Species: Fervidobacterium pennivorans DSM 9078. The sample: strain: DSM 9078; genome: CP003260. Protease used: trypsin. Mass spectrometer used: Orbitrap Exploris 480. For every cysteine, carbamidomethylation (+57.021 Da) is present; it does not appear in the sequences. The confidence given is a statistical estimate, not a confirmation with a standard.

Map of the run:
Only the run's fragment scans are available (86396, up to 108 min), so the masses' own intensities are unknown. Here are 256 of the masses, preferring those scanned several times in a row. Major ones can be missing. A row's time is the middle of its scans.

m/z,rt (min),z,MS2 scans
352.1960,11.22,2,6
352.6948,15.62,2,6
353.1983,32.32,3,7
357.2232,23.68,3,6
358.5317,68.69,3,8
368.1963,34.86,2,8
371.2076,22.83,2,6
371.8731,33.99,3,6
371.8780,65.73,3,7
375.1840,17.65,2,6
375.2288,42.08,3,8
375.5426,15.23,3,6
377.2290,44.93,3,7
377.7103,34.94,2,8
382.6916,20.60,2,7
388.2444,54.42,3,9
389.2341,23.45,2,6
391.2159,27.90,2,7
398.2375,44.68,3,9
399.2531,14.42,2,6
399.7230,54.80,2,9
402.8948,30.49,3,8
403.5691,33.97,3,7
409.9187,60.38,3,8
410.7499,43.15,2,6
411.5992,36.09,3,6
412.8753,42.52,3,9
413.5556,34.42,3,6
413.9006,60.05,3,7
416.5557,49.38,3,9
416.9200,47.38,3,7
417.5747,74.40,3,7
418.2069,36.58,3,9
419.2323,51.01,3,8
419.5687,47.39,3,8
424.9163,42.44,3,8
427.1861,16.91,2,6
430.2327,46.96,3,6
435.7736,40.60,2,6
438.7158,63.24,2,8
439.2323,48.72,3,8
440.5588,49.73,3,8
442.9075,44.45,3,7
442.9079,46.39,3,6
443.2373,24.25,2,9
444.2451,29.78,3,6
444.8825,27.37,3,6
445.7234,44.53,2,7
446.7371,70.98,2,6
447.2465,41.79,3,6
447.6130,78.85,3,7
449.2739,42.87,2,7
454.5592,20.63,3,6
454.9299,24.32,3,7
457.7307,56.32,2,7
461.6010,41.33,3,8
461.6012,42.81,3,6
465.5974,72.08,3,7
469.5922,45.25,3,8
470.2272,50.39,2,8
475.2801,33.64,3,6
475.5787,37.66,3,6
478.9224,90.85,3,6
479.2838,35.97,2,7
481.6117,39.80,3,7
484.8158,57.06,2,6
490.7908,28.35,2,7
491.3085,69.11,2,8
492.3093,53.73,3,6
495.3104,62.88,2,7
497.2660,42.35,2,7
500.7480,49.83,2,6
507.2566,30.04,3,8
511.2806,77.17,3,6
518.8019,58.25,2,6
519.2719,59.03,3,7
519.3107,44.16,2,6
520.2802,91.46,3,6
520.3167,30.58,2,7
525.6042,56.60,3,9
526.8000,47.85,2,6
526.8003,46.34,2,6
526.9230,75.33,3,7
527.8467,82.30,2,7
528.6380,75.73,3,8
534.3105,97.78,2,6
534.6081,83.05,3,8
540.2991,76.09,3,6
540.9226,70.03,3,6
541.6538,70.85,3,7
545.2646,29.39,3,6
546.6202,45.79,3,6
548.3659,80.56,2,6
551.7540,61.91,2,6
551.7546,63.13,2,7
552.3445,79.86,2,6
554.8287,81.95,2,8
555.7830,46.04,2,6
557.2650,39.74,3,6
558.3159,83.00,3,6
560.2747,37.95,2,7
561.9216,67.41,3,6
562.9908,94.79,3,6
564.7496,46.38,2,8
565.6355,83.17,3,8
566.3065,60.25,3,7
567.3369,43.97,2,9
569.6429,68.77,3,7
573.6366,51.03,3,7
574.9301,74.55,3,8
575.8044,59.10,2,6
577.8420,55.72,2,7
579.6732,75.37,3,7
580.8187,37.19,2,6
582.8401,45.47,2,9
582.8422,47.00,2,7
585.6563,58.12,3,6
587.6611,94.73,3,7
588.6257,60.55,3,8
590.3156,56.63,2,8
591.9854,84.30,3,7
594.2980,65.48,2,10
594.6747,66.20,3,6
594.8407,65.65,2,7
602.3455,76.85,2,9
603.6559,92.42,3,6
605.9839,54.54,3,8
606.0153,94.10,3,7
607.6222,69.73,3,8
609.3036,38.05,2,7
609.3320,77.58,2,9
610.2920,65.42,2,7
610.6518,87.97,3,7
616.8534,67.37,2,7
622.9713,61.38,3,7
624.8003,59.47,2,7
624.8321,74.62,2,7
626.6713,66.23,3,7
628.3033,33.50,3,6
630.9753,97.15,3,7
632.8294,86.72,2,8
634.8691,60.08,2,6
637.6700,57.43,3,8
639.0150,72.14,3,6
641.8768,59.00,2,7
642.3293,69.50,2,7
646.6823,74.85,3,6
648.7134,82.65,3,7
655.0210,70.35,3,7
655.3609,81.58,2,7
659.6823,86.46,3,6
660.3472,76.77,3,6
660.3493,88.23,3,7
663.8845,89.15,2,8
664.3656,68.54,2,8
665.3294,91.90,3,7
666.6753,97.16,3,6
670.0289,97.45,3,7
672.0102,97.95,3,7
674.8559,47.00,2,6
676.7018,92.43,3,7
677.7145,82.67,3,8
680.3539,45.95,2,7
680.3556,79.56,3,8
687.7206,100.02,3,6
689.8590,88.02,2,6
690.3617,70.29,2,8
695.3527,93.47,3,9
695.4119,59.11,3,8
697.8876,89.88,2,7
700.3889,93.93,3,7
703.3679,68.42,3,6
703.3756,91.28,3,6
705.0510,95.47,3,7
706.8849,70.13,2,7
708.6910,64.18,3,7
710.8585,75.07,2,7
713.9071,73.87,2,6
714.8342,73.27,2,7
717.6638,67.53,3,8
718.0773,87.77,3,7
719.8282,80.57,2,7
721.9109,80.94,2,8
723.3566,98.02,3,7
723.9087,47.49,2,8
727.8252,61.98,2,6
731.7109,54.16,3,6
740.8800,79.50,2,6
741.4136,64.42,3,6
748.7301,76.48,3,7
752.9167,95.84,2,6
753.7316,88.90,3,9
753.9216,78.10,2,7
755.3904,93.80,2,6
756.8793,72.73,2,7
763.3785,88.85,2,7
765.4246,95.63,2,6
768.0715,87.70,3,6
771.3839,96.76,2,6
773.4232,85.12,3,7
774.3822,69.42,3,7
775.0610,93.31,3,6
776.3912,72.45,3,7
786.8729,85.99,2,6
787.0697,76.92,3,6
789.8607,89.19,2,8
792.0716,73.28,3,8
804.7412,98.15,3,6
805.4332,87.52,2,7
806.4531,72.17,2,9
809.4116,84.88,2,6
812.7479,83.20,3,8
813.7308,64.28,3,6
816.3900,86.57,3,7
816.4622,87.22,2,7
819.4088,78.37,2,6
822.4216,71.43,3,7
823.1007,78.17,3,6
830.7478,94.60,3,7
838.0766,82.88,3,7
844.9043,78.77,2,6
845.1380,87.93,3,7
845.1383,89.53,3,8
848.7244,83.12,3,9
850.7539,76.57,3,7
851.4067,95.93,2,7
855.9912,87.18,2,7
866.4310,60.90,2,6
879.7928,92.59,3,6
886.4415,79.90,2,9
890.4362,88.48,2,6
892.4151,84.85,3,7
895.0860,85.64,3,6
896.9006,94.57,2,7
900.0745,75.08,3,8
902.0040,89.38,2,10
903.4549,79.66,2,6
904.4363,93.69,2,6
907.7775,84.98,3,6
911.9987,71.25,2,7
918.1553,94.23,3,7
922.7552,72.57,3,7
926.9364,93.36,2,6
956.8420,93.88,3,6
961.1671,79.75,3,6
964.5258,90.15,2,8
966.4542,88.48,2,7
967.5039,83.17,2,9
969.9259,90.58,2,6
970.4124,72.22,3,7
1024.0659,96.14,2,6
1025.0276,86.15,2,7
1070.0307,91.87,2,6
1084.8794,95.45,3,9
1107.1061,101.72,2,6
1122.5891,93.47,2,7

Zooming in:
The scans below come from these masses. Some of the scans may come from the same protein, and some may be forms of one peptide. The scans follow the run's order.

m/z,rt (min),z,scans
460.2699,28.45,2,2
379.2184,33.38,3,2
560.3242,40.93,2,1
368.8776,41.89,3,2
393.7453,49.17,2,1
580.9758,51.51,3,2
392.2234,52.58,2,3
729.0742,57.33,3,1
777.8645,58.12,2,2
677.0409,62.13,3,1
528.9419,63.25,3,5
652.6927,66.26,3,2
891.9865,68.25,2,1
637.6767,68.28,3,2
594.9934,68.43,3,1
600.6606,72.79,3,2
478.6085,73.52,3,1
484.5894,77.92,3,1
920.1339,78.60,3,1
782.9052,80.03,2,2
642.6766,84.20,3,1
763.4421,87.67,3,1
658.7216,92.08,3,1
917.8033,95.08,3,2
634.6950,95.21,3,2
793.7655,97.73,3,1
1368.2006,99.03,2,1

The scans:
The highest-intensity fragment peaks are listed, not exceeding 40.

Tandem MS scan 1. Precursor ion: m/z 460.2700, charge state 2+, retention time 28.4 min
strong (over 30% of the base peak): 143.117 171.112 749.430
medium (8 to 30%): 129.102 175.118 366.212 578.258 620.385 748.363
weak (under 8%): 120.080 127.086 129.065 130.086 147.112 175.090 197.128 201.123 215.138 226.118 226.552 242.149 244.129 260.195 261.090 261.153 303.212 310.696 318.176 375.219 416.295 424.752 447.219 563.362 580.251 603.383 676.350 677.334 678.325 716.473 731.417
Explained peaks: 175.118 -> y(1)+, 303.212 -> y(2)+, 416.295 -> y(3)+, 563.362 -> y(4)+, 620.385 -> y(5)+, 310.696 -> y(5)++, 749.430 -> y(6)+, 375.219 -> y(6)++, 424.752 -> y(7)++, 171.112 -> b(2)+, 731.417 -> y(6)-H2O+, 366.212 -> y(6)-H2O++, 143.117 -> a(2)+, 447.219 -> internal EGFL, 120.080 -> immonium F
Candidate: AVEGFLKR
Probability: 99%
Protein: Probable butyrate kinase (buk, H9UAE2)

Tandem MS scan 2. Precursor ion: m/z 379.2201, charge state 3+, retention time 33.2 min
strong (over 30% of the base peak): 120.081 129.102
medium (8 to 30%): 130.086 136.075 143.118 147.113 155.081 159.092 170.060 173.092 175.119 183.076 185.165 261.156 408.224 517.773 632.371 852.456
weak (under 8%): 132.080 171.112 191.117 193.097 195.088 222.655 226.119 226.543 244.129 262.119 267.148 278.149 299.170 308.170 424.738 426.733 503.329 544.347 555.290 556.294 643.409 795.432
Explained peaks: 175.119 -> y(1)+, 503.329 -> y(4)+, 632.371 -> y(5)+, 795.432 -> y(6)+, 852.456 -> y(7)+, 426.733 -> y(7)++, 171.112 -> b(2)+, 143.118 -> a(2)+, 136.075 -> immonium Y
Candidate: AVIGYELSKR
Probability: 99%
Protein: Probable butyrate kinase (buk, H9UAE2)

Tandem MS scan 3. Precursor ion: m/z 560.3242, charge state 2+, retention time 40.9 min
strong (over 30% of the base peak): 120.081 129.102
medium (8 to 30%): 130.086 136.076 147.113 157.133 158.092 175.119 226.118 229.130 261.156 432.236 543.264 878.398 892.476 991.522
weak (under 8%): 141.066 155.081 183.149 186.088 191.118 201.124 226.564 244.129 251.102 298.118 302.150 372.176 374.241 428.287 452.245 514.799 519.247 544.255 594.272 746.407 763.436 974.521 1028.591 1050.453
Explained peaks: 147.113 -> y(1)+, 261.156 -> y(2)+, 374.241 -> y(3)+, 763.436 -> y(6)+, 892.476 -> y(7)+, 746.407 -> b(6)+, 129.102 -> y(1)-H2O+, 130.086 -> y(1)-NH3+, 244.129 -> y(2)-NH3+, 974.521 -> y(8)-NH3+, 372.176 -> internal EEL, 519.247 -> internal EELF, 120.081 -> immonium F
Candidate: KVEELFLNK
Probability: 99%
Protein: Alpha-1,4 glucan phosphorylase (Ferpe_1806, H9UEB6)

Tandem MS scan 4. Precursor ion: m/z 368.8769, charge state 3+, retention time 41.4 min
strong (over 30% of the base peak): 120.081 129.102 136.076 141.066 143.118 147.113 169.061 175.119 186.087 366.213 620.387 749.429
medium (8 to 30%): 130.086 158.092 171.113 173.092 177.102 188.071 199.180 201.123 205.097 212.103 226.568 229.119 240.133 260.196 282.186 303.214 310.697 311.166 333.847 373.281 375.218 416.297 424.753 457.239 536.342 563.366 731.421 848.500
Relative to scan 1, the neutral mass is about 185.08 Da heavier. Recurring here: scan 1's y(2)+, y(3)+, y(4)+, y(5)+, y(5)++, y(6)+, y(6)++ and y(7)++.
Explained peaks: 175.119 -> y(1)+, 303.214 -> y(2)+, 416.297 -> y(3)+, 563.366 -> y(4)+, 282.186 -> y(4)++, 620.387 -> y(5)+, 310.697 -> y(5)++, 749.429 -> y(6)+, 375.218 -> y(6)++, 848.500 -> y(7)+, 424.753 -> y(7)++, 186.087 -> b(2)+, 731.421 -> y(6)-H2O+, 366.213 -> y(6)-H2O++, 169.061 -> b(2)-NH3+, 457.239 -> b(9)-NH3++, 158.092 -> a(2)+, 143.118 -> internal AV-CO, 171.113 -> internal AV, 177.102 -> internal GF-CO, 201.123 -> internal VE-CO, 205.097 -> internal GF, 229.119 -> internal VE, 120.081 -> immonium F
Candidate: ANAVEGFLKR
Probability: 99%
Protein: Probable butyrate kinase (buk, H9UAE2)

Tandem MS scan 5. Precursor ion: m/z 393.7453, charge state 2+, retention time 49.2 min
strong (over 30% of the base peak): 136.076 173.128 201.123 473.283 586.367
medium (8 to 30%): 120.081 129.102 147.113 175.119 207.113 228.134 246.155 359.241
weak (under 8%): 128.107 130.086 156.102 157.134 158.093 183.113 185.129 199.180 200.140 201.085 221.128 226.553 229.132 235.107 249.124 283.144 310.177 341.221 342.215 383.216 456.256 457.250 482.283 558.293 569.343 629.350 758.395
Explained peaks: 175.119 -> y(1)+, 246.155 -> y(2)+, 359.241 -> y(3)+, 473.283 -> y(4)+, 586.367 -> y(5)+, 201.123 -> b(2)+, 158.093 -> y(1)-NH3+, 229.132 -> y(2)-NH3+, 342.215 -> y(3)-NH3+, 456.256 -> y(4)-NH3+, 569.343 -> y(5)-NH3+, 183.113 -> b(2)-H2O+, 173.128 -> a(2)+, 157.134 -> internal IA-CO, 185.129 -> internal IA, 200.140 -> internal LN-CO, 228.134 -> internal LN, 341.221 -> internal LLN
Candidate: SLLNIAR
Probability: 99%
Protein: Alpha-1,4 glucan phosphorylase (Ferpe_1806, H9UEB6)

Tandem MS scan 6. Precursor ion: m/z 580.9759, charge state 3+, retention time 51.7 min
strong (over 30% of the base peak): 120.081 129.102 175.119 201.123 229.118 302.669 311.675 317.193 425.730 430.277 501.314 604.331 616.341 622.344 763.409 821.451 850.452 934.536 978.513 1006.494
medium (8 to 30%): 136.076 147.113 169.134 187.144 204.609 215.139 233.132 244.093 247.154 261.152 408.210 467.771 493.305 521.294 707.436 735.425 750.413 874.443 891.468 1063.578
Explained peaks: 175.119 -> y(1)+, 317.193 -> y(3)+, 430.277 -> y(4)+, 501.314 -> y(5)+, 616.341 -> y(6)+, 763.409 -> y(7)+, 891.468 -> y(8)+, 1006.494 -> y(9)+, 408.210 -> b(3)+, 204.609 -> b(3)++, 521.294 -> b(4)+, 261.152 -> b(4)++, 622.344 -> b(5)+, 311.675 -> b(5)++, 735.425 -> b(6)+, 850.452 -> b(7)+, 425.730 -> b(7)++, 978.513 -> b(8)+, 874.443 -> y(8)-NH3+, 604.331 -> b(5)-H2O+, 302.669 -> b(5)-H2O++, 187.144 -> internal LT-CO, 201.123 -> internal ID-CO, 215.139 -> internal LT, 229.118 -> internal ID, 244.093 -> internal DQ, 120.081 -> immonium F
Candidate: RHNLTIDQFDAIAAR
Probability: 99%
Protein: Probable butyrate kinase (buk, H9UAE2)

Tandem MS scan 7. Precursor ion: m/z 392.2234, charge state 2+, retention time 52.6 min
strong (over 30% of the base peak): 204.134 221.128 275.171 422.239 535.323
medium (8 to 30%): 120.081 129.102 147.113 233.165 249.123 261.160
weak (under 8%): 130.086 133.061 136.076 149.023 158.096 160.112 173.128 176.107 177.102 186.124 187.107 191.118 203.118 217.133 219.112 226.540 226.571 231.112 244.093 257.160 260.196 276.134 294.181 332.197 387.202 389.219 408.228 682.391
Explained peaks: 147.113 -> y(1)+, 204.134 -> y(2)+, 275.171 -> y(3)+, 422.239 -> y(4)+, 535.323 -> y(5)+, 682.391 -> y(6)+, 249.123 -> b(2)+, 129.102 -> y(1)-H2O+, 130.086 -> y(1)-NH3+, 186.124 -> y(2)-H2O+, 187.107 -> y(2)-NH3+, 257.160 -> y(3)-H2O+, 231.112 -> b(2)-H2O+, 221.128 -> a(2)+, 191.118 -> internal FA-CO, 219.112 -> internal FA, 233.165 -> internal FI-CO, 261.160 -> internal FI, 276.134 -> internal FAG, 332.197 -> internal IFA, 389.219 -> internal IFAG, 408.228 -> internal FIF, 120.081 -> immonium F
Candidate: TFIFAGK
Probability: 99%
Protein: Alpha-1,4 glucan phosphorylase (Ferpe_1806, H9UEB6)

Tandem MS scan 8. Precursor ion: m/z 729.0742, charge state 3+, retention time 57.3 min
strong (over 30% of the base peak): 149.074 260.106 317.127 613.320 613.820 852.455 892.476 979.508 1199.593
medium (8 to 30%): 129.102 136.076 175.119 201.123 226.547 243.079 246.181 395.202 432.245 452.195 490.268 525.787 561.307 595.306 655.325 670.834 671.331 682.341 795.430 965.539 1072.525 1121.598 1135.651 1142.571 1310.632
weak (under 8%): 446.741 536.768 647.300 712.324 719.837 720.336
Against scan 2, the neutral mass is about 1049.56 Da heavier. Shared peaks include that scan's y(1)+, y(6)+ and y(7)+.
Explained peaks: 175.119 -> y(1)+, 795.430 -> y(6)+, 852.455 -> y(7)+, 965.539 -> y(8)+, 1135.651 -> y(10)+, 490.268 -> b(9)++, 525.787 -> b(10)++, 1121.598 -> b(11)+, 561.307 -> b(11)++, 136.076 -> immonium Y
Candidate: TKVQHASNLAAVIGYELSKR
Probability: 90%
Protein: Probable butyrate kinase (buk, H9UAE2)
Probably mixed in: MQGYSPLSYGEVK, 2+, precursor 729.85. Ions: 246.181 -> y(2)+, 260.106 -> b(2)+, 317.127 -> b(3)+, 432.245 -> y(4)+, 595.306 -> y(5)+, 682.341 -> y(6)+, 892.476 -> y(8)+, 979.508 -> y(9)+, 1142.571 -> y(10)+, 1199.593 -> y(11)+

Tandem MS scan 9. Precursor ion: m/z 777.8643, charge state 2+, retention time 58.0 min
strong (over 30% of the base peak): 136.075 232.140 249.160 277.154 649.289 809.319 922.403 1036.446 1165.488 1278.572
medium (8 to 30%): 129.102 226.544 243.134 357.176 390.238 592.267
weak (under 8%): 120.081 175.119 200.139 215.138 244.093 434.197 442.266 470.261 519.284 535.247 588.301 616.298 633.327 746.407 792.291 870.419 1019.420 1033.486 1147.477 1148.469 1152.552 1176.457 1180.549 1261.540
Explained peaks: none made
Candidate: no confident match

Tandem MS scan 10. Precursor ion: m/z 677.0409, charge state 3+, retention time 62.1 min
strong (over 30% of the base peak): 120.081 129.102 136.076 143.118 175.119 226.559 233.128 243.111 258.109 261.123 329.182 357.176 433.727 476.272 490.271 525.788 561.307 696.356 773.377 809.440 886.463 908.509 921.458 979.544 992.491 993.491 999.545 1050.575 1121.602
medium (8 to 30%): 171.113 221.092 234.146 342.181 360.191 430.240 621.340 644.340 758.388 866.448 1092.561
Relative to scan 8, the neutral mass is about 156.10 Da lighter. Shared peaks include that scan's b(9)++, b(10)++, b(11)+ and b(11)++. Shifted by that mass: that scan's y(7)+ to 696.356 (y(6)+ here), y(8)+ to 809.440 (y(7)+ here).
Explained peaks: 234.146 -> y(2)+, 476.272 -> y(4)+, 696.356 -> y(6)+, 809.440 -> y(7)+, 908.509 -> y(8)+, 866.448 -> b(8)+, 433.727 -> b(8)++, 490.271 -> b(9)++, 1050.575 -> b(10)+, 525.788 -> b(10)++, 1121.602 -> b(11)+, 561.307 -> b(11)++, 129.102 -> y(1)-H2O+, 136.076 -> immonium Y
Candidate: TKVQHASNLAAVIGYELSK
Probability: 90%
Protein: Probable butyrate kinase (buk, H9UAE2)

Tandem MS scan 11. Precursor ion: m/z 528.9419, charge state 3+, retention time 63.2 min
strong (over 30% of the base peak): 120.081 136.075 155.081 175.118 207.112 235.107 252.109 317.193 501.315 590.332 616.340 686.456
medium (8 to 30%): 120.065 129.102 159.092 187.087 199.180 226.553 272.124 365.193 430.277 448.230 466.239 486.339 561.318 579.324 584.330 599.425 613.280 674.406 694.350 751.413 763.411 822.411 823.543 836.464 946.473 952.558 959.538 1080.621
Against scan 6, this peptide measures about 156.10 Da lighter. Recurring here: that scan's y(1)+, y(3)+, y(4)+, y(5)+, y(6)+ and y(7)+. Moved by the same mass: that scan's b(3)+ to 252.109 (b(2)+ here), b(4)+ to 365.193 (b(3)+ here), b(5)+ to 466.239 (b(4)+ here), b(6)+ to 579.324 (b(5)+ here), b(7)+ to 694.350 (b(6)+ here).
Explained peaks: 175.118 -> y(1)+, 317.193 -> y(3)+, 430.277 -> y(4)+, 501.315 -> y(5)+, 616.340 -> y(6)+, 763.411 -> y(7)+, 252.109 -> b(2)+, 365.193 -> b(3)+, 466.239 -> b(4)+, 579.324 -> b(5)+, 694.350 -> b(6)+, 822.411 -> b(7)+, 448.230 -> b(4)-H2O+, 561.318 -> b(5)-H2O+, 120.081 -> immonium F
Candidate: HNLTIDQFDAIAAR
Probability: 99%
Protein: Probable butyrate kinase (buk, H9UAE2)

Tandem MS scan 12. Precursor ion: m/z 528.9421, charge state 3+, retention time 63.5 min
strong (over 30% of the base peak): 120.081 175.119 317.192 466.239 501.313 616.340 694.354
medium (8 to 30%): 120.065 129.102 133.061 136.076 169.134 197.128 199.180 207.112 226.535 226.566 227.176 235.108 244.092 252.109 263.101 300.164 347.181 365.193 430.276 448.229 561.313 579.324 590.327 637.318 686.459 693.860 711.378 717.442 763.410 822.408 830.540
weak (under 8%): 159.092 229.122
The same precursor as scan 11 and at about the same time. The peaks in common include that scan's b(6)+, b(7)+, y(1)+, y(3)+, y(4)+, y(5)+, y(6)+ and y(7)+.
Explained peaks: 175.119 -> y(1)+, 317.192 -> y(3)+, 430.276 -> y(4)+, 501.313 -> y(5)+, 616.340 -> y(6)+, 763.410 -> y(7)+, 252.109 -> b(2)+, 365.193 -> b(3)+, 466.239 -> b(4)+, 579.324 -> b(5)+, 694.354 -> b(6)+, 822.408 -> b(7)+, 300.164 -> y(3)-NH3+, 347.181 -> b(3)-H2O+, 448.229 -> b(4)-H2O+, 561.313 -> b(5)-H2O+, 235.108 -> internal FD-CO, 244.092 -> internal DQ, 263.101 -> internal FD, 120.081 -> immonium F
Candidate: HNLTIDQFDAIAAR
Probability: 99%
Protein: Probable butyrate kinase (buk, H9UAE2)

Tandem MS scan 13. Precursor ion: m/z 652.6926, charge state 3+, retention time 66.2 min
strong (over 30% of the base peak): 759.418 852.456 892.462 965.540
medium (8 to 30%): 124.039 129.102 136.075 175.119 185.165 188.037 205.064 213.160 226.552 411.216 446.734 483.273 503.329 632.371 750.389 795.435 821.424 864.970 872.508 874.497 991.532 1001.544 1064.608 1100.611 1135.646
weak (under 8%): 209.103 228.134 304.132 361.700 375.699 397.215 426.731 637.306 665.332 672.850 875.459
Compared with scan 8, the neutral mass is about 229.14 Da lighter. Shared peaks include scan 8's y(1)+, y(6)+, y(7)+, y(8)+ and y(10)+. Moved by the same mass, divided by the ion's charge: that scan's b(9)++ to 375.699 (b(7)++ here), b(10)++ to 411.216 (b(8)++ here), b(11)+ to 892.462 (b(9)+ here), b(11)++ to 446.734 (b(9)++ here).
Explained peaks: 175.119 -> y(1)+, 503.329 -> y(4)+, 632.371 -> y(5)+, 795.435 -> y(6)+, 852.456 -> y(7)+, 426.731 -> y(7)++, 965.540 -> y(8)+, 483.273 -> y(8)++, 1064.608 -> y(9)+, 1135.646 -> y(10)+, 864.970 -> y(16)++, 228.134 -> b(2)+, 637.306 -> b(6)+, 750.389 -> b(7)+, 375.699 -> b(7)++, 821.424 -> b(8)+, 411.216 -> b(8)++, 892.462 -> b(9)+, 446.734 -> b(9)++, 991.532 -> b(10)+, 185.165 -> internal VI-CO, 209.103 -> internal HA, 213.160 -> internal VI, 136.075 -> immonium Y
Candidate: VQHASNLAAVIGYELSKR
Probability: 99%
Protein: Probable butyrate kinase (buk, H9UAE2)
Probably mixed in: GM[+15.9949]VELPMGVTVR, 2+, precursor 652.84. Ions: 205.064 -> b(2)+, 304.132 -> b(3)+, 759.418 -> y(7)+, 1001.544 -> y(9)+, 1100.611 -> y(10)+

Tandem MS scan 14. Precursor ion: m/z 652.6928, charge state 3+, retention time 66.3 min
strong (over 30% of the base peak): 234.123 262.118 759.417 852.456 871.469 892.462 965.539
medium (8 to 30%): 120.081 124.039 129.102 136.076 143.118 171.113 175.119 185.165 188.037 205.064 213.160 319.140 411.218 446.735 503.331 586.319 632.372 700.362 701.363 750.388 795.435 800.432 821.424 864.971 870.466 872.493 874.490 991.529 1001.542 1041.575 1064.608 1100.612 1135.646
The same precursor as scan 13 and at about the same time. The peaks in common include scan 13's y(4)+, y(5)+, y(6)+, y(7)+, y(8)+, y(9)+, y(10)+ and y(16)++.
Explained peaks: 175.119 -> y(1)+, 503.331 -> y(4)+, 632.372 -> y(5)+, 795.435 -> y(6)+, 852.456 -> y(7)+, 965.539 -> y(8)+, 1064.608 -> y(9)+, 1135.646 -> y(10)+, 864.971 -> y(16)++, 750.388 -> b(7)+, 821.424 -> b(8)+, 411.218 -> b(8)++, 892.462 -> b(9)+, 446.735 -> b(9)++, 991.529 -> b(10)+, 143.118 -> internal AV-CO, 171.113 -> internal AV, 185.165 -> internal VI-CO, 213.160 -> internal VI, 136.076 -> immonium Y
Candidate: VQHASNLAAVIGYELSKR
Probability: 99%
Protein: Probable butyrate kinase (buk, H9UAE2)
Probably mixed in: NFGIAVNPNDLK, 2+, precursor 651.34. Ions: 262.118 -> b(2)+, 319.140 -> b(3)+, 586.319 -> y(5)+, 700.362 -> y(6)+, 870.466 -> y(8)+

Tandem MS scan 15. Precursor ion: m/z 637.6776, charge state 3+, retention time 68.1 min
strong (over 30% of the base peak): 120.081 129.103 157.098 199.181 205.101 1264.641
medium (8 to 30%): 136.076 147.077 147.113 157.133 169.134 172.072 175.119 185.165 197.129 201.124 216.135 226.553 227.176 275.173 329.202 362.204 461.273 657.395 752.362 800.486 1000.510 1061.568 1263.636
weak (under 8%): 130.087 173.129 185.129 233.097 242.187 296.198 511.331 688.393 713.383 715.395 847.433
Explained peaks: 147.077 -> y(1)+, 275.173 -> y(2)+, 362.204 -> y(3)+, 461.273 -> y(4)+, 657.395 -> y(6)+, 329.202 -> y(6)++, 1000.510 -> y(9)+, 227.176 -> b(2)+, 713.383 -> b(7)+, 199.181 -> a(2)+, 296.198 -> internal PVV
Candidate: LINSVADVVNNDPVVSKQ
Probability: 90%
Protein: Alpha-1,4 glucan phosphorylase (Ferpe_1806, H9UEB6)

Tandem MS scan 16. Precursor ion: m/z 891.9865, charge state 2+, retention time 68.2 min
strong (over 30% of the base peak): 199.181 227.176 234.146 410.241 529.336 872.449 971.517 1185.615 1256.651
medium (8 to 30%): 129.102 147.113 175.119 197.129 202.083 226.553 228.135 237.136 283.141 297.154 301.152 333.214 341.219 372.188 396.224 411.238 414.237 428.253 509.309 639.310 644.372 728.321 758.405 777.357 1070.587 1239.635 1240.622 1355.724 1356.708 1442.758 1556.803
Compared with scan 15, the neutral mass is about 128.05 Da lighter. The peaks in common include scan 15's b(2)+. Moved by the same mass: that scan's y(3)+ to 234.146 (y(2)+ here), y(4)+ to 333.214 (y(3)+ here), y(6)+ to 529.336 (y(5)+ here), y(9)+ to 872.449 (y(8)+ here).
Explained peaks: 147.113 -> y(1)+, 234.146 -> y(2)+, 333.214 -> y(3)+, 529.336 -> y(5)+, 758.405 -> y(7)+, 872.449 -> y(8)+, 971.517 -> y(9)+, 1070.587 -> y(10)+, 1185.615 -> y(11)+, 1256.651 -> y(12)+, 1355.724 -> y(13)+, 1442.758 -> y(14)+, 1556.803 -> y(15)+, 227.176 -> b(2)+, 341.219 -> b(3)+, 428.253 -> b(4)+, 129.102 -> y(1)-H2O+, 1239.635 -> y(12)-NH3+, 410.241 -> b(4)-H2O+, 509.309 -> b(5)-H2O+, 199.181 -> a(2)+, 197.129 -> internal PV, 202.083 -> internal NS, 228.135 -> internal IN, 283.141 -> internal NSV-H2O, 301.152 -> internal NSV, 372.188 -> internal NSVA, 414.237 -> internal INSV
Candidate: LINSVADVVNNDPVVSK
Probability: 99%
Protein: Alpha-1,4 glucan phosphorylase (Ferpe_1806, H9UEB6)

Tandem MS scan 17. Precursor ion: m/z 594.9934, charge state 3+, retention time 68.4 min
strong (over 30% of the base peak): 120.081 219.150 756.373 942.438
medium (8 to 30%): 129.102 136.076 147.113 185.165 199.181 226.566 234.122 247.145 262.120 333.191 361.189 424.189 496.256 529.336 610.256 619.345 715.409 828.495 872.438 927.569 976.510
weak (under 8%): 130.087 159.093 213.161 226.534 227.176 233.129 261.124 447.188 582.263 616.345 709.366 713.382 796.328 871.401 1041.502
Same neutral mass as scan 16, at another charge and at about the same time. Shared peaks include scan 16's b(2)+, y(1)+ and y(5)+.
Explained peaks: 147.113 -> y(1)+, 529.336 -> y(5)+, 227.176 -> b(2)+, 713.382 -> b(7)+, 129.102 -> y(1)-H2O+, 130.087 -> y(1)-NH3+, 199.181 -> a(2)+
Candidate: LINSVADVVNNDPVVSK
Probability: 90%
Protein: Alpha-1,4 glucan phosphorylase (Ferpe_1806, H9UEB6)
Probably mixed in: NFVLVAQEIR, 2+, precursor 594.84. Ions: 262.120 -> b(2)+, 361.189 -> b(3)+, 616.345 -> y(5)+, 715.409 -> y(6)+, 828.495 -> y(7)+, 927.569 -> y(8)+

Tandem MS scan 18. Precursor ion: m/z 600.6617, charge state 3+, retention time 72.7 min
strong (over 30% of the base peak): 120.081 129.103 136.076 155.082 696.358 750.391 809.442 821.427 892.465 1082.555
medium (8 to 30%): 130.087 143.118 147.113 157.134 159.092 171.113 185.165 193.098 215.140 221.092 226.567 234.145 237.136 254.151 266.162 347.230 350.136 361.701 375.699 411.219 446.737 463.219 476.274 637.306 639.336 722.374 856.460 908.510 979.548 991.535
Against scan 13, the neutral mass is about 156.09 Da lighter. Recurring here: that scan's b(6)+, b(7)+, b(7)++, b(8)+, b(8)++, b(9)+, b(9)++ and b(10)+. Moved by the same mass: scan 13's y(4)+ to 347.230 (y(3)+ here), y(5)+ to 476.274 (y(4)+ here), y(6)+ to 639.336 (y(5)+ here), y(7)+ to 696.358 (y(6)+ here), y(8)+ to 809.442 (y(7)+ here).
Explained peaks: 147.113 -> y(1)+, 234.145 -> y(2)+, 347.230 -> y(3)+, 476.274 -> y(4)+, 639.336 -> y(5)+, 696.358 -> y(6)+, 809.442 -> y(7)+, 908.510 -> y(8)+, 979.548 -> y(9)+, 637.306 -> b(6)+, 750.391 -> b(7)+, 375.699 -> b(7)++, 821.427 -> b(8)+, 411.219 -> b(8)++, 892.465 -> b(9)+, 446.737 -> b(9)++, 991.535 -> b(10)+, 129.103 -> y(1)-H2O+, 130.087 -> y(1)-NH3+, 143.118 -> internal AV-CO, 171.113 -> internal AV, 193.098 -> internal GY-CO, 221.092 -> internal GY, 350.136 -> internal GYE, 463.219 -> internal IGYE, 136.076 -> immonium Y
Candidate: VQHASNLAAVIGYELSK
Probability: 99%
Protein: Probable butyrate kinase (buk, H9UAE2)

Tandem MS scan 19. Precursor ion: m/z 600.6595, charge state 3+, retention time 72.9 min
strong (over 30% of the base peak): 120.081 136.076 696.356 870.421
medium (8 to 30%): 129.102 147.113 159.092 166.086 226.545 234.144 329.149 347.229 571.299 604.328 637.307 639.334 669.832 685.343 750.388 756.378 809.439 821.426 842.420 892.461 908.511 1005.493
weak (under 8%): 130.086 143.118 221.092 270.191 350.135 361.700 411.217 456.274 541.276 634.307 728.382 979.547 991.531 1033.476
Same precursor as scan 18 and at about the same time. The peaks in common include that scan's y(1)+, y(2)+, y(3)+, y(5)+, y(6)+, y(7)+, y(8)+ and y(9)+.
Explained peaks: 147.113 -> y(1)+, 234.144 -> y(2)+, 347.229 -> y(3)+, 639.334 -> y(5)+, 696.356 -> y(6)+, 809.439 -> y(7)+, 908.511 -> y(8)+, 979.547 -> y(9)+, 637.307 -> b(6)+, 750.388 -> b(7)+, 821.426 -> b(8)+, 411.217 -> b(8)++, 892.461 -> b(9)+, 991.531 -> b(10)+, 129.102 -> y(1)-H2O+, 130.086 -> y(1)-NH3+, 221.092 -> internal GY, 350.135 -> internal GYE, 136.076 -> immonium Y
Candidate: VQHASNLAAVIGYELSK
Probability: 99%
Protein: Probable butyrate kinase (buk, H9UAE2)

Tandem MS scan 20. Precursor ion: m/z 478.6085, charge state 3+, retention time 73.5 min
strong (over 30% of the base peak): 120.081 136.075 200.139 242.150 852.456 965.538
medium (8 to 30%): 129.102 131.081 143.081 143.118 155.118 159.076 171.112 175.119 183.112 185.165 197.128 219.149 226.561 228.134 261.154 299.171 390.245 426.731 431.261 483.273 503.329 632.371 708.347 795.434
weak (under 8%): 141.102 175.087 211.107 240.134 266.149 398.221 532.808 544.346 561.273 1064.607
Compared with scan 2, this peptide measures about 298.17 Da heavier. The peaks in common include that scan's y(1)+, y(4)+, y(5)+, y(6)+, y(7)+ and y(7)++.
Explained peaks: 175.119 -> y(1)+, 390.245 -> y(3)+, 503.329 -> y(4)+, 632.371 -> y(5)+, 795.434 -> y(6)+, 398.221 -> y(6)++, 852.456 -> y(7)+, 426.731 -> y(7)++, 965.538 -> y(8)+, 483.273 -> y(8)++, 1064.607 -> y(9)+, 532.808 -> y(9)++, 228.134 -> b(2)+, 299.171 -> b(3)+, 211.107 -> b(2)-NH3+, 200.139 -> a(2)+, 143.081 -> internal AA, 143.118 -> internal AV-CO, 171.112 -> internal AV, 242.150 -> internal AAV, 136.075 -> immonium Y
Candidate: NLAAVIGYELSKR
Probability: 99%
Protein: Probable butyrate kinase (buk, H9UAE2)

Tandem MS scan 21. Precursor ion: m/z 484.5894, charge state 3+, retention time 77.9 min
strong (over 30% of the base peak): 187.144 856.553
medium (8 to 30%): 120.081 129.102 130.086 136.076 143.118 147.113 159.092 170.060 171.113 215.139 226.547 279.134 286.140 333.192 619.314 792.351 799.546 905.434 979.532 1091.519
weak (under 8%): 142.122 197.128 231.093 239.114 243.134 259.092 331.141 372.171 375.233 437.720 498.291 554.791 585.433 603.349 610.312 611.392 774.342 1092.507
Explained peaks: 147.113 -> y(1)+, 333.192 -> y(2)+, 979.532 -> y(7)+, 554.791 -> y(8)++, 619.314 -> y(9)++, 215.139 -> b(2)+, 129.102 -> y(1)-H2O+, 130.086 -> y(1)-NH3+, 610.312 -> y(9)-H2O++, 197.128 -> b(2)-H2O+, 437.720 -> b(7)-NH3++, 187.144 -> a(2)+, 243.134 -> internal IE, 259.092 -> internal EE, 136.076 -> immonium Y, 159.092 -> immonium W
Candidate: TIEEYVRDIWK
Probability: 99%
Protein: Alpha-1,4 glucan phosphorylase (Ferpe_1806, H9UEB6)
Probably mixed in: IGDVLLLVK, 2+, precursor 485.32. Ions: 171.113 -> b(2)+, 286.140 -> b(3)+, 498.291 -> b(5)+, 585.433 -> y(5)+, 856.553 -> y(8)+

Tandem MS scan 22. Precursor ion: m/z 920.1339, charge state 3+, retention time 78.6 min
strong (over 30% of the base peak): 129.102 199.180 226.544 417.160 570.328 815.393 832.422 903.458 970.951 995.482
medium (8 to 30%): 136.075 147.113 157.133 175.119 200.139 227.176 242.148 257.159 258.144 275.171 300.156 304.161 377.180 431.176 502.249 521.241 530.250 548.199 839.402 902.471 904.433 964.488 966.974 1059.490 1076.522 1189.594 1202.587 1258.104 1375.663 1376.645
Explained peaks: 147.113 -> y(1)+, 275.171 -> y(2)+, 521.241 -> y(4)+, 832.422 -> y(7)+, 995.482 -> y(8)+, 966.974 -> y(16)++, 1202.587 -> y(20)++, 227.176 -> b(2)+, 129.102 -> y(1)-H2O+, 257.159 -> y(2)-H2O+, 258.144 -> y(2)-NH3+, 815.393 -> y(7)-NH3+, 1258.104 -> y(21)-NH3++, 199.180 -> a(2)+, 136.075 -> immonium Y
Candidate: ILQETLQHSVEELDKYPTIMDQK
Probability: 90%
Protein: Probable butyrate kinase (buk, H9UAE2)

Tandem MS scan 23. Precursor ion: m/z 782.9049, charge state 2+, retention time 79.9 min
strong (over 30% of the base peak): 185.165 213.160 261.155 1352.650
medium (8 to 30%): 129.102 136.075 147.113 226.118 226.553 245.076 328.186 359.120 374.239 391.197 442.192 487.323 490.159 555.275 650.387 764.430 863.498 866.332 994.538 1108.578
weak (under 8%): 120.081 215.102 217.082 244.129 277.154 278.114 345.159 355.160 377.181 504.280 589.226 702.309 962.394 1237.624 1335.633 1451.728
Explained peaks: 147.113 -> y(1)+, 261.155 -> y(2)+, 374.239 -> y(3)+, 487.323 -> y(4)+, 650.387 -> y(5)+, 764.430 -> y(6)+, 863.498 -> y(7)+, 994.538 -> y(8)+, 1108.578 -> y(9)+, 1237.624 -> y(10)+, 1352.650 -> y(11)+, 1451.728 -> y(12)+, 213.160 -> b(2)+, 328.186 -> b(3)+, 702.309 -> b(6)+, 129.102 -> y(1)-H2O+, 244.129 -> y(2)-NH3+, 1335.633 -> y(11)-NH3+, 185.165 -> a(2)+, 215.102 -> internal VD, 217.082 -> internal DE-CO, 245.076 -> internal DE, 277.154 -> internal YL, 278.114 -> internal NY, 345.159 -> internal NMV, 359.120 -> internal DEN, 377.181 -> internal VNY, 391.197 -> internal NYL, 490.159 -> internal DENM, 504.280 -> internal NYLI, 136.075 -> immonium Y
Candidate: IVDENMVNYLINK
Probability: 99%
Protein: Probable butyrate kinase (buk, H9UAE2)

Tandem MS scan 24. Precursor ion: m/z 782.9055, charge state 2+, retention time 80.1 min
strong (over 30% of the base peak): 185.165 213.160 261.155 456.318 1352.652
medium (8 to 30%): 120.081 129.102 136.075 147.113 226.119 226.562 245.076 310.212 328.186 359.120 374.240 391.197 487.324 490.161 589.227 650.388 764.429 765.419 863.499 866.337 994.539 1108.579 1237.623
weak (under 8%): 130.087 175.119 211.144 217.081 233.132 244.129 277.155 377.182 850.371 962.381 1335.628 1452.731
The same precursor as scan 23 and at about the same time. Shared peaks include scan 23's y(4)+, y(5)+, y(6)+, y(7)+, y(8)+, y(9)+, y(10)+ and y(11)+.
Explained peaks: 147.113 -> y(1)+, 261.155 -> y(2)+, 374.240 -> y(3)+, 487.324 -> y(4)+, 650.388 -> y(5)+, 764.429 -> y(6)+, 863.499 -> y(7)+, 994.539 -> y(8)+, 1108.579 -> y(9)+, 1237.623 -> y(10)+, 1352.652 -> y(11)+, 213.160 -> b(2)+, 328.186 -> b(3)+, 129.102 -> y(1)-H2O+, 130.087 -> y(1)-NH3+, 244.129 -> y(2)-NH3+, 1335.628 -> y(11)-NH3+, 185.165 -> a(2)+, 217.081 -> internal DE-CO, 245.076 -> internal DE, 277.155 -> internal YL, 359.120 -> internal DEN, 377.182 -> internal VNY, 391.197 -> internal NYL, 490.161 -> internal DENM, 136.075 -> immonium Y
Candidate: IVDENMVNYLINK
Probability: 99%
Protein: Probable butyrate kinase (buk, H9UAE2)

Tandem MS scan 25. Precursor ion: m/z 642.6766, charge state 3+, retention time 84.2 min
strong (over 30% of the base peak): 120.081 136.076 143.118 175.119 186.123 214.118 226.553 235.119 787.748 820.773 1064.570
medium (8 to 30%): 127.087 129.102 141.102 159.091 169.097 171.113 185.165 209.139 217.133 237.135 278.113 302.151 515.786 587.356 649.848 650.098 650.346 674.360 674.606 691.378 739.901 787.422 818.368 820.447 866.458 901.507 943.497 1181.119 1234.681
Explained peaks: 175.119 -> y(1)+, 901.507 -> y(7)+, 1064.570 -> y(8)+, 1234.681 -> y(10)+, 691.378 -> y(11)++, 739.901 -> y(12)++, 171.113 -> b(2)+, 143.118 -> a(2)+, 302.151 -> internal PFG, 120.081 -> immonium F, 136.076 -> immonium Y
Candidate: GIYNPFGIYLENEKIR
Probability: 90%
Protein: Alpha-1,4 glucan phosphorylase (Ferpe_1806, H9UEB6)

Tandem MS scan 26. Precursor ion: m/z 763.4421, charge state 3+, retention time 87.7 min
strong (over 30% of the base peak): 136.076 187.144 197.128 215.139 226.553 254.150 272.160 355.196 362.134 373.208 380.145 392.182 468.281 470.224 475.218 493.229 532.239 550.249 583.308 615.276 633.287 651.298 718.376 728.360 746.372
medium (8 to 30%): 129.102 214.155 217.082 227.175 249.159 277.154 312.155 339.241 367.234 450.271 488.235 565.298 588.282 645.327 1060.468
Explained peaks: 129.102 -> y(1)-H2O+, 214.155 -> a(2)+, 136.076 -> immonium Y
Candidate: QLLNILHIIHLYNEIKEGK
Probability: 60%
Protein: Alpha-1,4 glucan phosphorylase (Ferpe_1806, H9UEB6), if the peptide is right

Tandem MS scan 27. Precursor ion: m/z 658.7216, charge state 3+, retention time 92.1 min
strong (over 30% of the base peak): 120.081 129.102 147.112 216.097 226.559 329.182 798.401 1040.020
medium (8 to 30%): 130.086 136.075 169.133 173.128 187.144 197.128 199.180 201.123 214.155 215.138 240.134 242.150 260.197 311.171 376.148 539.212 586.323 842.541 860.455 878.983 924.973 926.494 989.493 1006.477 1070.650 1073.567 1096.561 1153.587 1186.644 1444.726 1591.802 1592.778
Explained peaks: 147.112 -> y(1)+, 260.197 -> y(2)+, 242.150 -> b(2)+, 129.102 -> y(1)-H2O+, 130.086 -> y(1)-NH3+, 214.155 -> a(2)+, 136.075 -> immonium Y
Candidate: QLLNILHIIHLYNEIK
Probability: 50%
Protein: Alpha-1,4 glucan phosphorylase (Ferpe_1806, H9UEB6), if the peptide is right

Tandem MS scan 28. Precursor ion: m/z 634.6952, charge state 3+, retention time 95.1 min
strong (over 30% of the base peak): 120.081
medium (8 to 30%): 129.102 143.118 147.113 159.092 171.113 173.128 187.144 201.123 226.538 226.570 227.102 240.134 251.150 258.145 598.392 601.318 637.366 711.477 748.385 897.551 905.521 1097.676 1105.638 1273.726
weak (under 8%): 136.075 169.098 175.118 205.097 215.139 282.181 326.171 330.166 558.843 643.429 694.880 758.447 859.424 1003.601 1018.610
Explained peaks: 175.118 -> y(1)+, 643.429 -> y(5)+, 758.447 -> y(6)+, 905.521 -> y(7)+, 1018.610 -> y(8)+, 1105.638 -> y(9)+, 1273.726 -> y(11)+, 637.366 -> y(11)++, 694.880 -> y(12)++, 201.123 -> b(2)+, 282.181 -> b(3)-H2O+, 173.128 -> a(2)+, 169.098 -> internal PA, 187.144 -> internal TL-CO, 215.139 -> internal TL, 326.171 -> internal LDP, 330.166 -> internal TLD, 120.081 -> immonium F
Candidate: LSVTLDPASLFDIQVKR
Probability: 99%
Protein: Alpha-1,4 glucan phosphorylase (Ferpe_1806, H9UEB6)

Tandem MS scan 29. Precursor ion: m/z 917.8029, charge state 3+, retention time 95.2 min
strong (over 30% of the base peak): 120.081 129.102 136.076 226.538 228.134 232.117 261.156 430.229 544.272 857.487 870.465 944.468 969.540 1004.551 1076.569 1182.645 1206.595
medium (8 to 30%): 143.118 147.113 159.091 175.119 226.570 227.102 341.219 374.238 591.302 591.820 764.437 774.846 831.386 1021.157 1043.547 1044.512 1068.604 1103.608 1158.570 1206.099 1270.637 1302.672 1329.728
Relative to scan 24, this peptide measures about 1186.59 Da heavier. The peaks in common include that scan's y(1)+, y(2)+, y(3)+ and y(6)+.
Explained peaks: 147.113 -> y(1)+, 261.156 -> y(2)+, 374.238 -> y(3)+, 764.437 -> y(6)+, 1206.099 -> y(21)++, 228.134 -> b(3)+, 341.219 -> b(4)+, 129.102 -> y(1)-H2O+, 136.076 -> immonium Y, 1206.595 -> y(21)++ isotope
Candidate: GGILPPVESGTYIVDENM[+15.9949]VNYLINK
Probability: 90%
Protein: Probable butyrate kinase (buk, H9UAE2)
Probably mixed in: HPVYVLTSSGTGALETAVVNLVNPGEK, 3+, precursor 918.16. Ions: 430.229 -> y(4)+, 544.272 -> y(5)+, 870.465 -> y(8)+, 969.540 -> y(9)+, 1068.604 -> y(10)+, 1270.637 -> b(13)+

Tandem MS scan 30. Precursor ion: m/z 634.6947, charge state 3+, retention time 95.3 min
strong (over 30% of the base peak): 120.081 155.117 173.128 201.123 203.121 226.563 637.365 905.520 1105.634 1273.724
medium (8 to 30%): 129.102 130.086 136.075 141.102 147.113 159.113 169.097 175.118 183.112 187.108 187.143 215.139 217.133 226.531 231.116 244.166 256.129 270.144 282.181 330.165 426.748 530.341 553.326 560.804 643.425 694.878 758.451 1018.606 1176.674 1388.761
Same precursor as scan 28 and at about the same time. Recurring here: scan 28's y(5)+, y(6)+, y(7)+, y(8)+, y(9)+, y(11)+, y(11)++ and y(12)++.
Explained peaks: 175.118 -> y(1)+, 530.341 -> y(4)+, 643.425 -> y(5)+, 758.451 -> y(6)+, 905.520 -> y(7)+, 1018.606 -> y(8)+, 1105.634 -> y(9)+, 553.326 -> y(9)++, 1176.674 -> y(10)+, 1273.724 -> y(11)+, 637.365 -> y(11)++, 1388.761 -> y(12)+, 694.878 -> y(12)++, 201.123 -> b(2)+, 183.112 -> b(2)-H2O+, 282.181 -> b(3)-H2O+, 173.128 -> a(2)+, 141.102 -> internal PA-CO, 159.113 -> internal SV-CO, 169.097 -> internal PA, 187.108 -> internal SV, 187.143 -> internal TL-CO, 215.139 -> internal TL, 256.129 -> internal PAS, 330.165 -> internal TLD, 120.081 -> immonium F
Candidate: LSVTLDPASLFDIQVKR
Probability: 99%
Protein: Alpha-1,4 glucan phosphorylase (Ferpe_1806, H9UEB6)

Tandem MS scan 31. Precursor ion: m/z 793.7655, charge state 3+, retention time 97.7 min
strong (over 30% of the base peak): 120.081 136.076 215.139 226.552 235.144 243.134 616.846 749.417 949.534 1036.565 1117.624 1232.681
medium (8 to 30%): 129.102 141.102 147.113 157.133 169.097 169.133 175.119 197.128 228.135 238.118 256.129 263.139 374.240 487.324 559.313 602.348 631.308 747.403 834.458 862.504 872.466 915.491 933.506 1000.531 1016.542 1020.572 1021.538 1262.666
Explained peaks: 147.113 -> y(1)+, 374.240 -> y(3)+, 487.324 -> y(4)+, 602.348 -> y(5)+, 749.417 -> y(6)+, 862.504 -> y(7)+, 949.534 -> y(8)+, 1020.572 -> y(9)+, 1117.624 -> y(10)+, 559.313 -> y(10)++, 263.139 -> b(2)+, 747.403 -> b(6)+, 933.506 -> b(8)+, 1262.666 -> b(11)+, 129.102 -> y(1)-H2O+, 915.491 -> b(8)-H2O+, 1016.542 -> b(9)-H2O+, 235.144 -> a(2)+, 141.102 -> internal PA-CO, 169.097 -> internal PA, 197.128 -> internal TL-H2O, 215.139 -> internal TL, 228.135 -> internal VQ, 238.118 -> internal PAS-H2O, 256.129 -> internal PAS, 631.308 -> internal PASLFD, 120.081 -> immonium F, 136.076 -> immonium Y
Candidate: YVQDKLSVTLDPASLFDIQVK
Probability: 99%
Protein: Alpha-1,4 glucan phosphorylase (Ferpe_1806, H9UEB6)

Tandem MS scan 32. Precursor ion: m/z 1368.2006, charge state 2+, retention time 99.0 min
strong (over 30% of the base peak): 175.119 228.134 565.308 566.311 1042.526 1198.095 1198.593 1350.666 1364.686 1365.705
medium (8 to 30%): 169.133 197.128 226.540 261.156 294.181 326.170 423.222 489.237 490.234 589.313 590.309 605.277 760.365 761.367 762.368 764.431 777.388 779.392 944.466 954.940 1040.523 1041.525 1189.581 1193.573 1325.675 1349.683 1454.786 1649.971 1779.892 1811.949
Relative to scan 29, this peptide measures about 16.00 Da lighter. Shared peaks include scan 29's b(3)+, y(2)+ and y(6)+. Moved by the same mass, divided by the ion's charge: scan 29's y(21)++ to 1198.095.
Explained peaks: 261.156 -> y(2)+, 764.431 -> y(6)+, 1198.095 -> y(21)++, 228.134 -> b(3)+, 1189.581 -> y(21)-NH3++, 1198.593 -> y(21)++ isotope
Candidate: GGILPPVESGTYIVDENMVNYLINK
Probability: 60%
Protein: Probable butyrate kinase (buk, H9UAE2), if the peptide is right

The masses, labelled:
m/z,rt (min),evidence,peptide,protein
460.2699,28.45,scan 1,AVEGFLKR,buk
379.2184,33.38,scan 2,AVIGYELSKR,buk
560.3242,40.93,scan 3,KVEELFLNK,"Alpha-1,4 glucan phosphorylase (H9UEB6)"
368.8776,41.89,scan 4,ANAVEGFLKR,buk
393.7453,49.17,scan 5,SLLNIAR,"Alpha-1,4 glucan phosphorylase (H9UEB6)"
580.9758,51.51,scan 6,RHNLTIDQFDAIAAR,buk
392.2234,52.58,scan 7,TFIFAGK,"Alpha-1,4 glucan phosphorylase (H9UEB6)"
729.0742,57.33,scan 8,TKVQHASNLAAVIGYELSKR,buk
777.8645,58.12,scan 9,unknown,-
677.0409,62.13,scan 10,TKVQHASNLAAVIGYELSK,buk
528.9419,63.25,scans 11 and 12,HNLTIDQFDAIAAR,buk
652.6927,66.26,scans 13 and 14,VQHASNLAAVIGYELSKR,buk
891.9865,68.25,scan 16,LINSVADVVNNDPVVSK,"Alpha-1,4 glucan phosphorylase (H9UEB6)"
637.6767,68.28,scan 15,LINSVADVVNNDPVVSKQ,"Alpha-1,4 glucan phosphorylase (H9UEB6)"
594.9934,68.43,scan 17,LINSVADVVNNDPVVSK,"Alpha-1,4 glucan phosphorylase (H9UEB6)"
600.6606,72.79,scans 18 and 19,VQHASNLAAVIGYELSK,buk
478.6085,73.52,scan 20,NLAAVIGYELSKR,buk
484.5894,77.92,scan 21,TIEEYVRDIWK,"Alpha-1,4 glucan phosphorylase (H9UEB6)"
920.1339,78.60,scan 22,ILQETLQHSVEELDKYPTIMDQK,buk
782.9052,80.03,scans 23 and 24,IVDENMVNYLINK,buk
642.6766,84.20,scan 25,GIYNPFGIYLENEKIR,"Alpha-1,4 glucan phosphorylase (H9UEB6)"
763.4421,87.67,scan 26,QLLNILHIIHLYNEIKEGK (uncertain),"Alpha-1,4 glucan phosphorylase (H9UEB6), if the peptide is right"
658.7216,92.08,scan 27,QLLNILHIIHLYNEIK (uncertain),"Alpha-1,4 glucan phosphorylase (H9UEB6), if the peptide is right"
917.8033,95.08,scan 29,GGILPPVESGTYIVDENM[+15.9949]VNYLINK,buk
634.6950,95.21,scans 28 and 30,LSVTLDPASLFDIQVKR,"Alpha-1,4 glucan phosphorylase (H9UEB6)"
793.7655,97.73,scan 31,YVQDKLSVTLDPASLFDIQVK,"Alpha-1,4 glucan phosphorylase (H9UEB6)"
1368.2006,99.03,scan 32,GGILPPVESGTYIVDENMVNYLINK (uncertain),"buk, if the peptide is right"

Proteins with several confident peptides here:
- Scans 1, 2, 4, 6, 8, 10, 11, 12, 13, 14, 18, 19, 20, 22, 23, 24 and 29: 13 peptides of Probable butyrate kinase (buk, H9UAE2). These scans cover residues 24-46 and 50-118 of its 358 residues. Scan 32 may belong here too.
- Scans 3, 5, 7, 15, 16, 17, 21, 25, 28, 30 and 31: 9 peptides of Alpha-1,4 glucan phosphorylase (Ferpe_1806, H9UEB6). These scans cover residues 537-558, 590-596, 610-627, 713-728, 781-789, 796-802 and 811-821 of its 825 residues. Scans 26 and 27 may belong here too.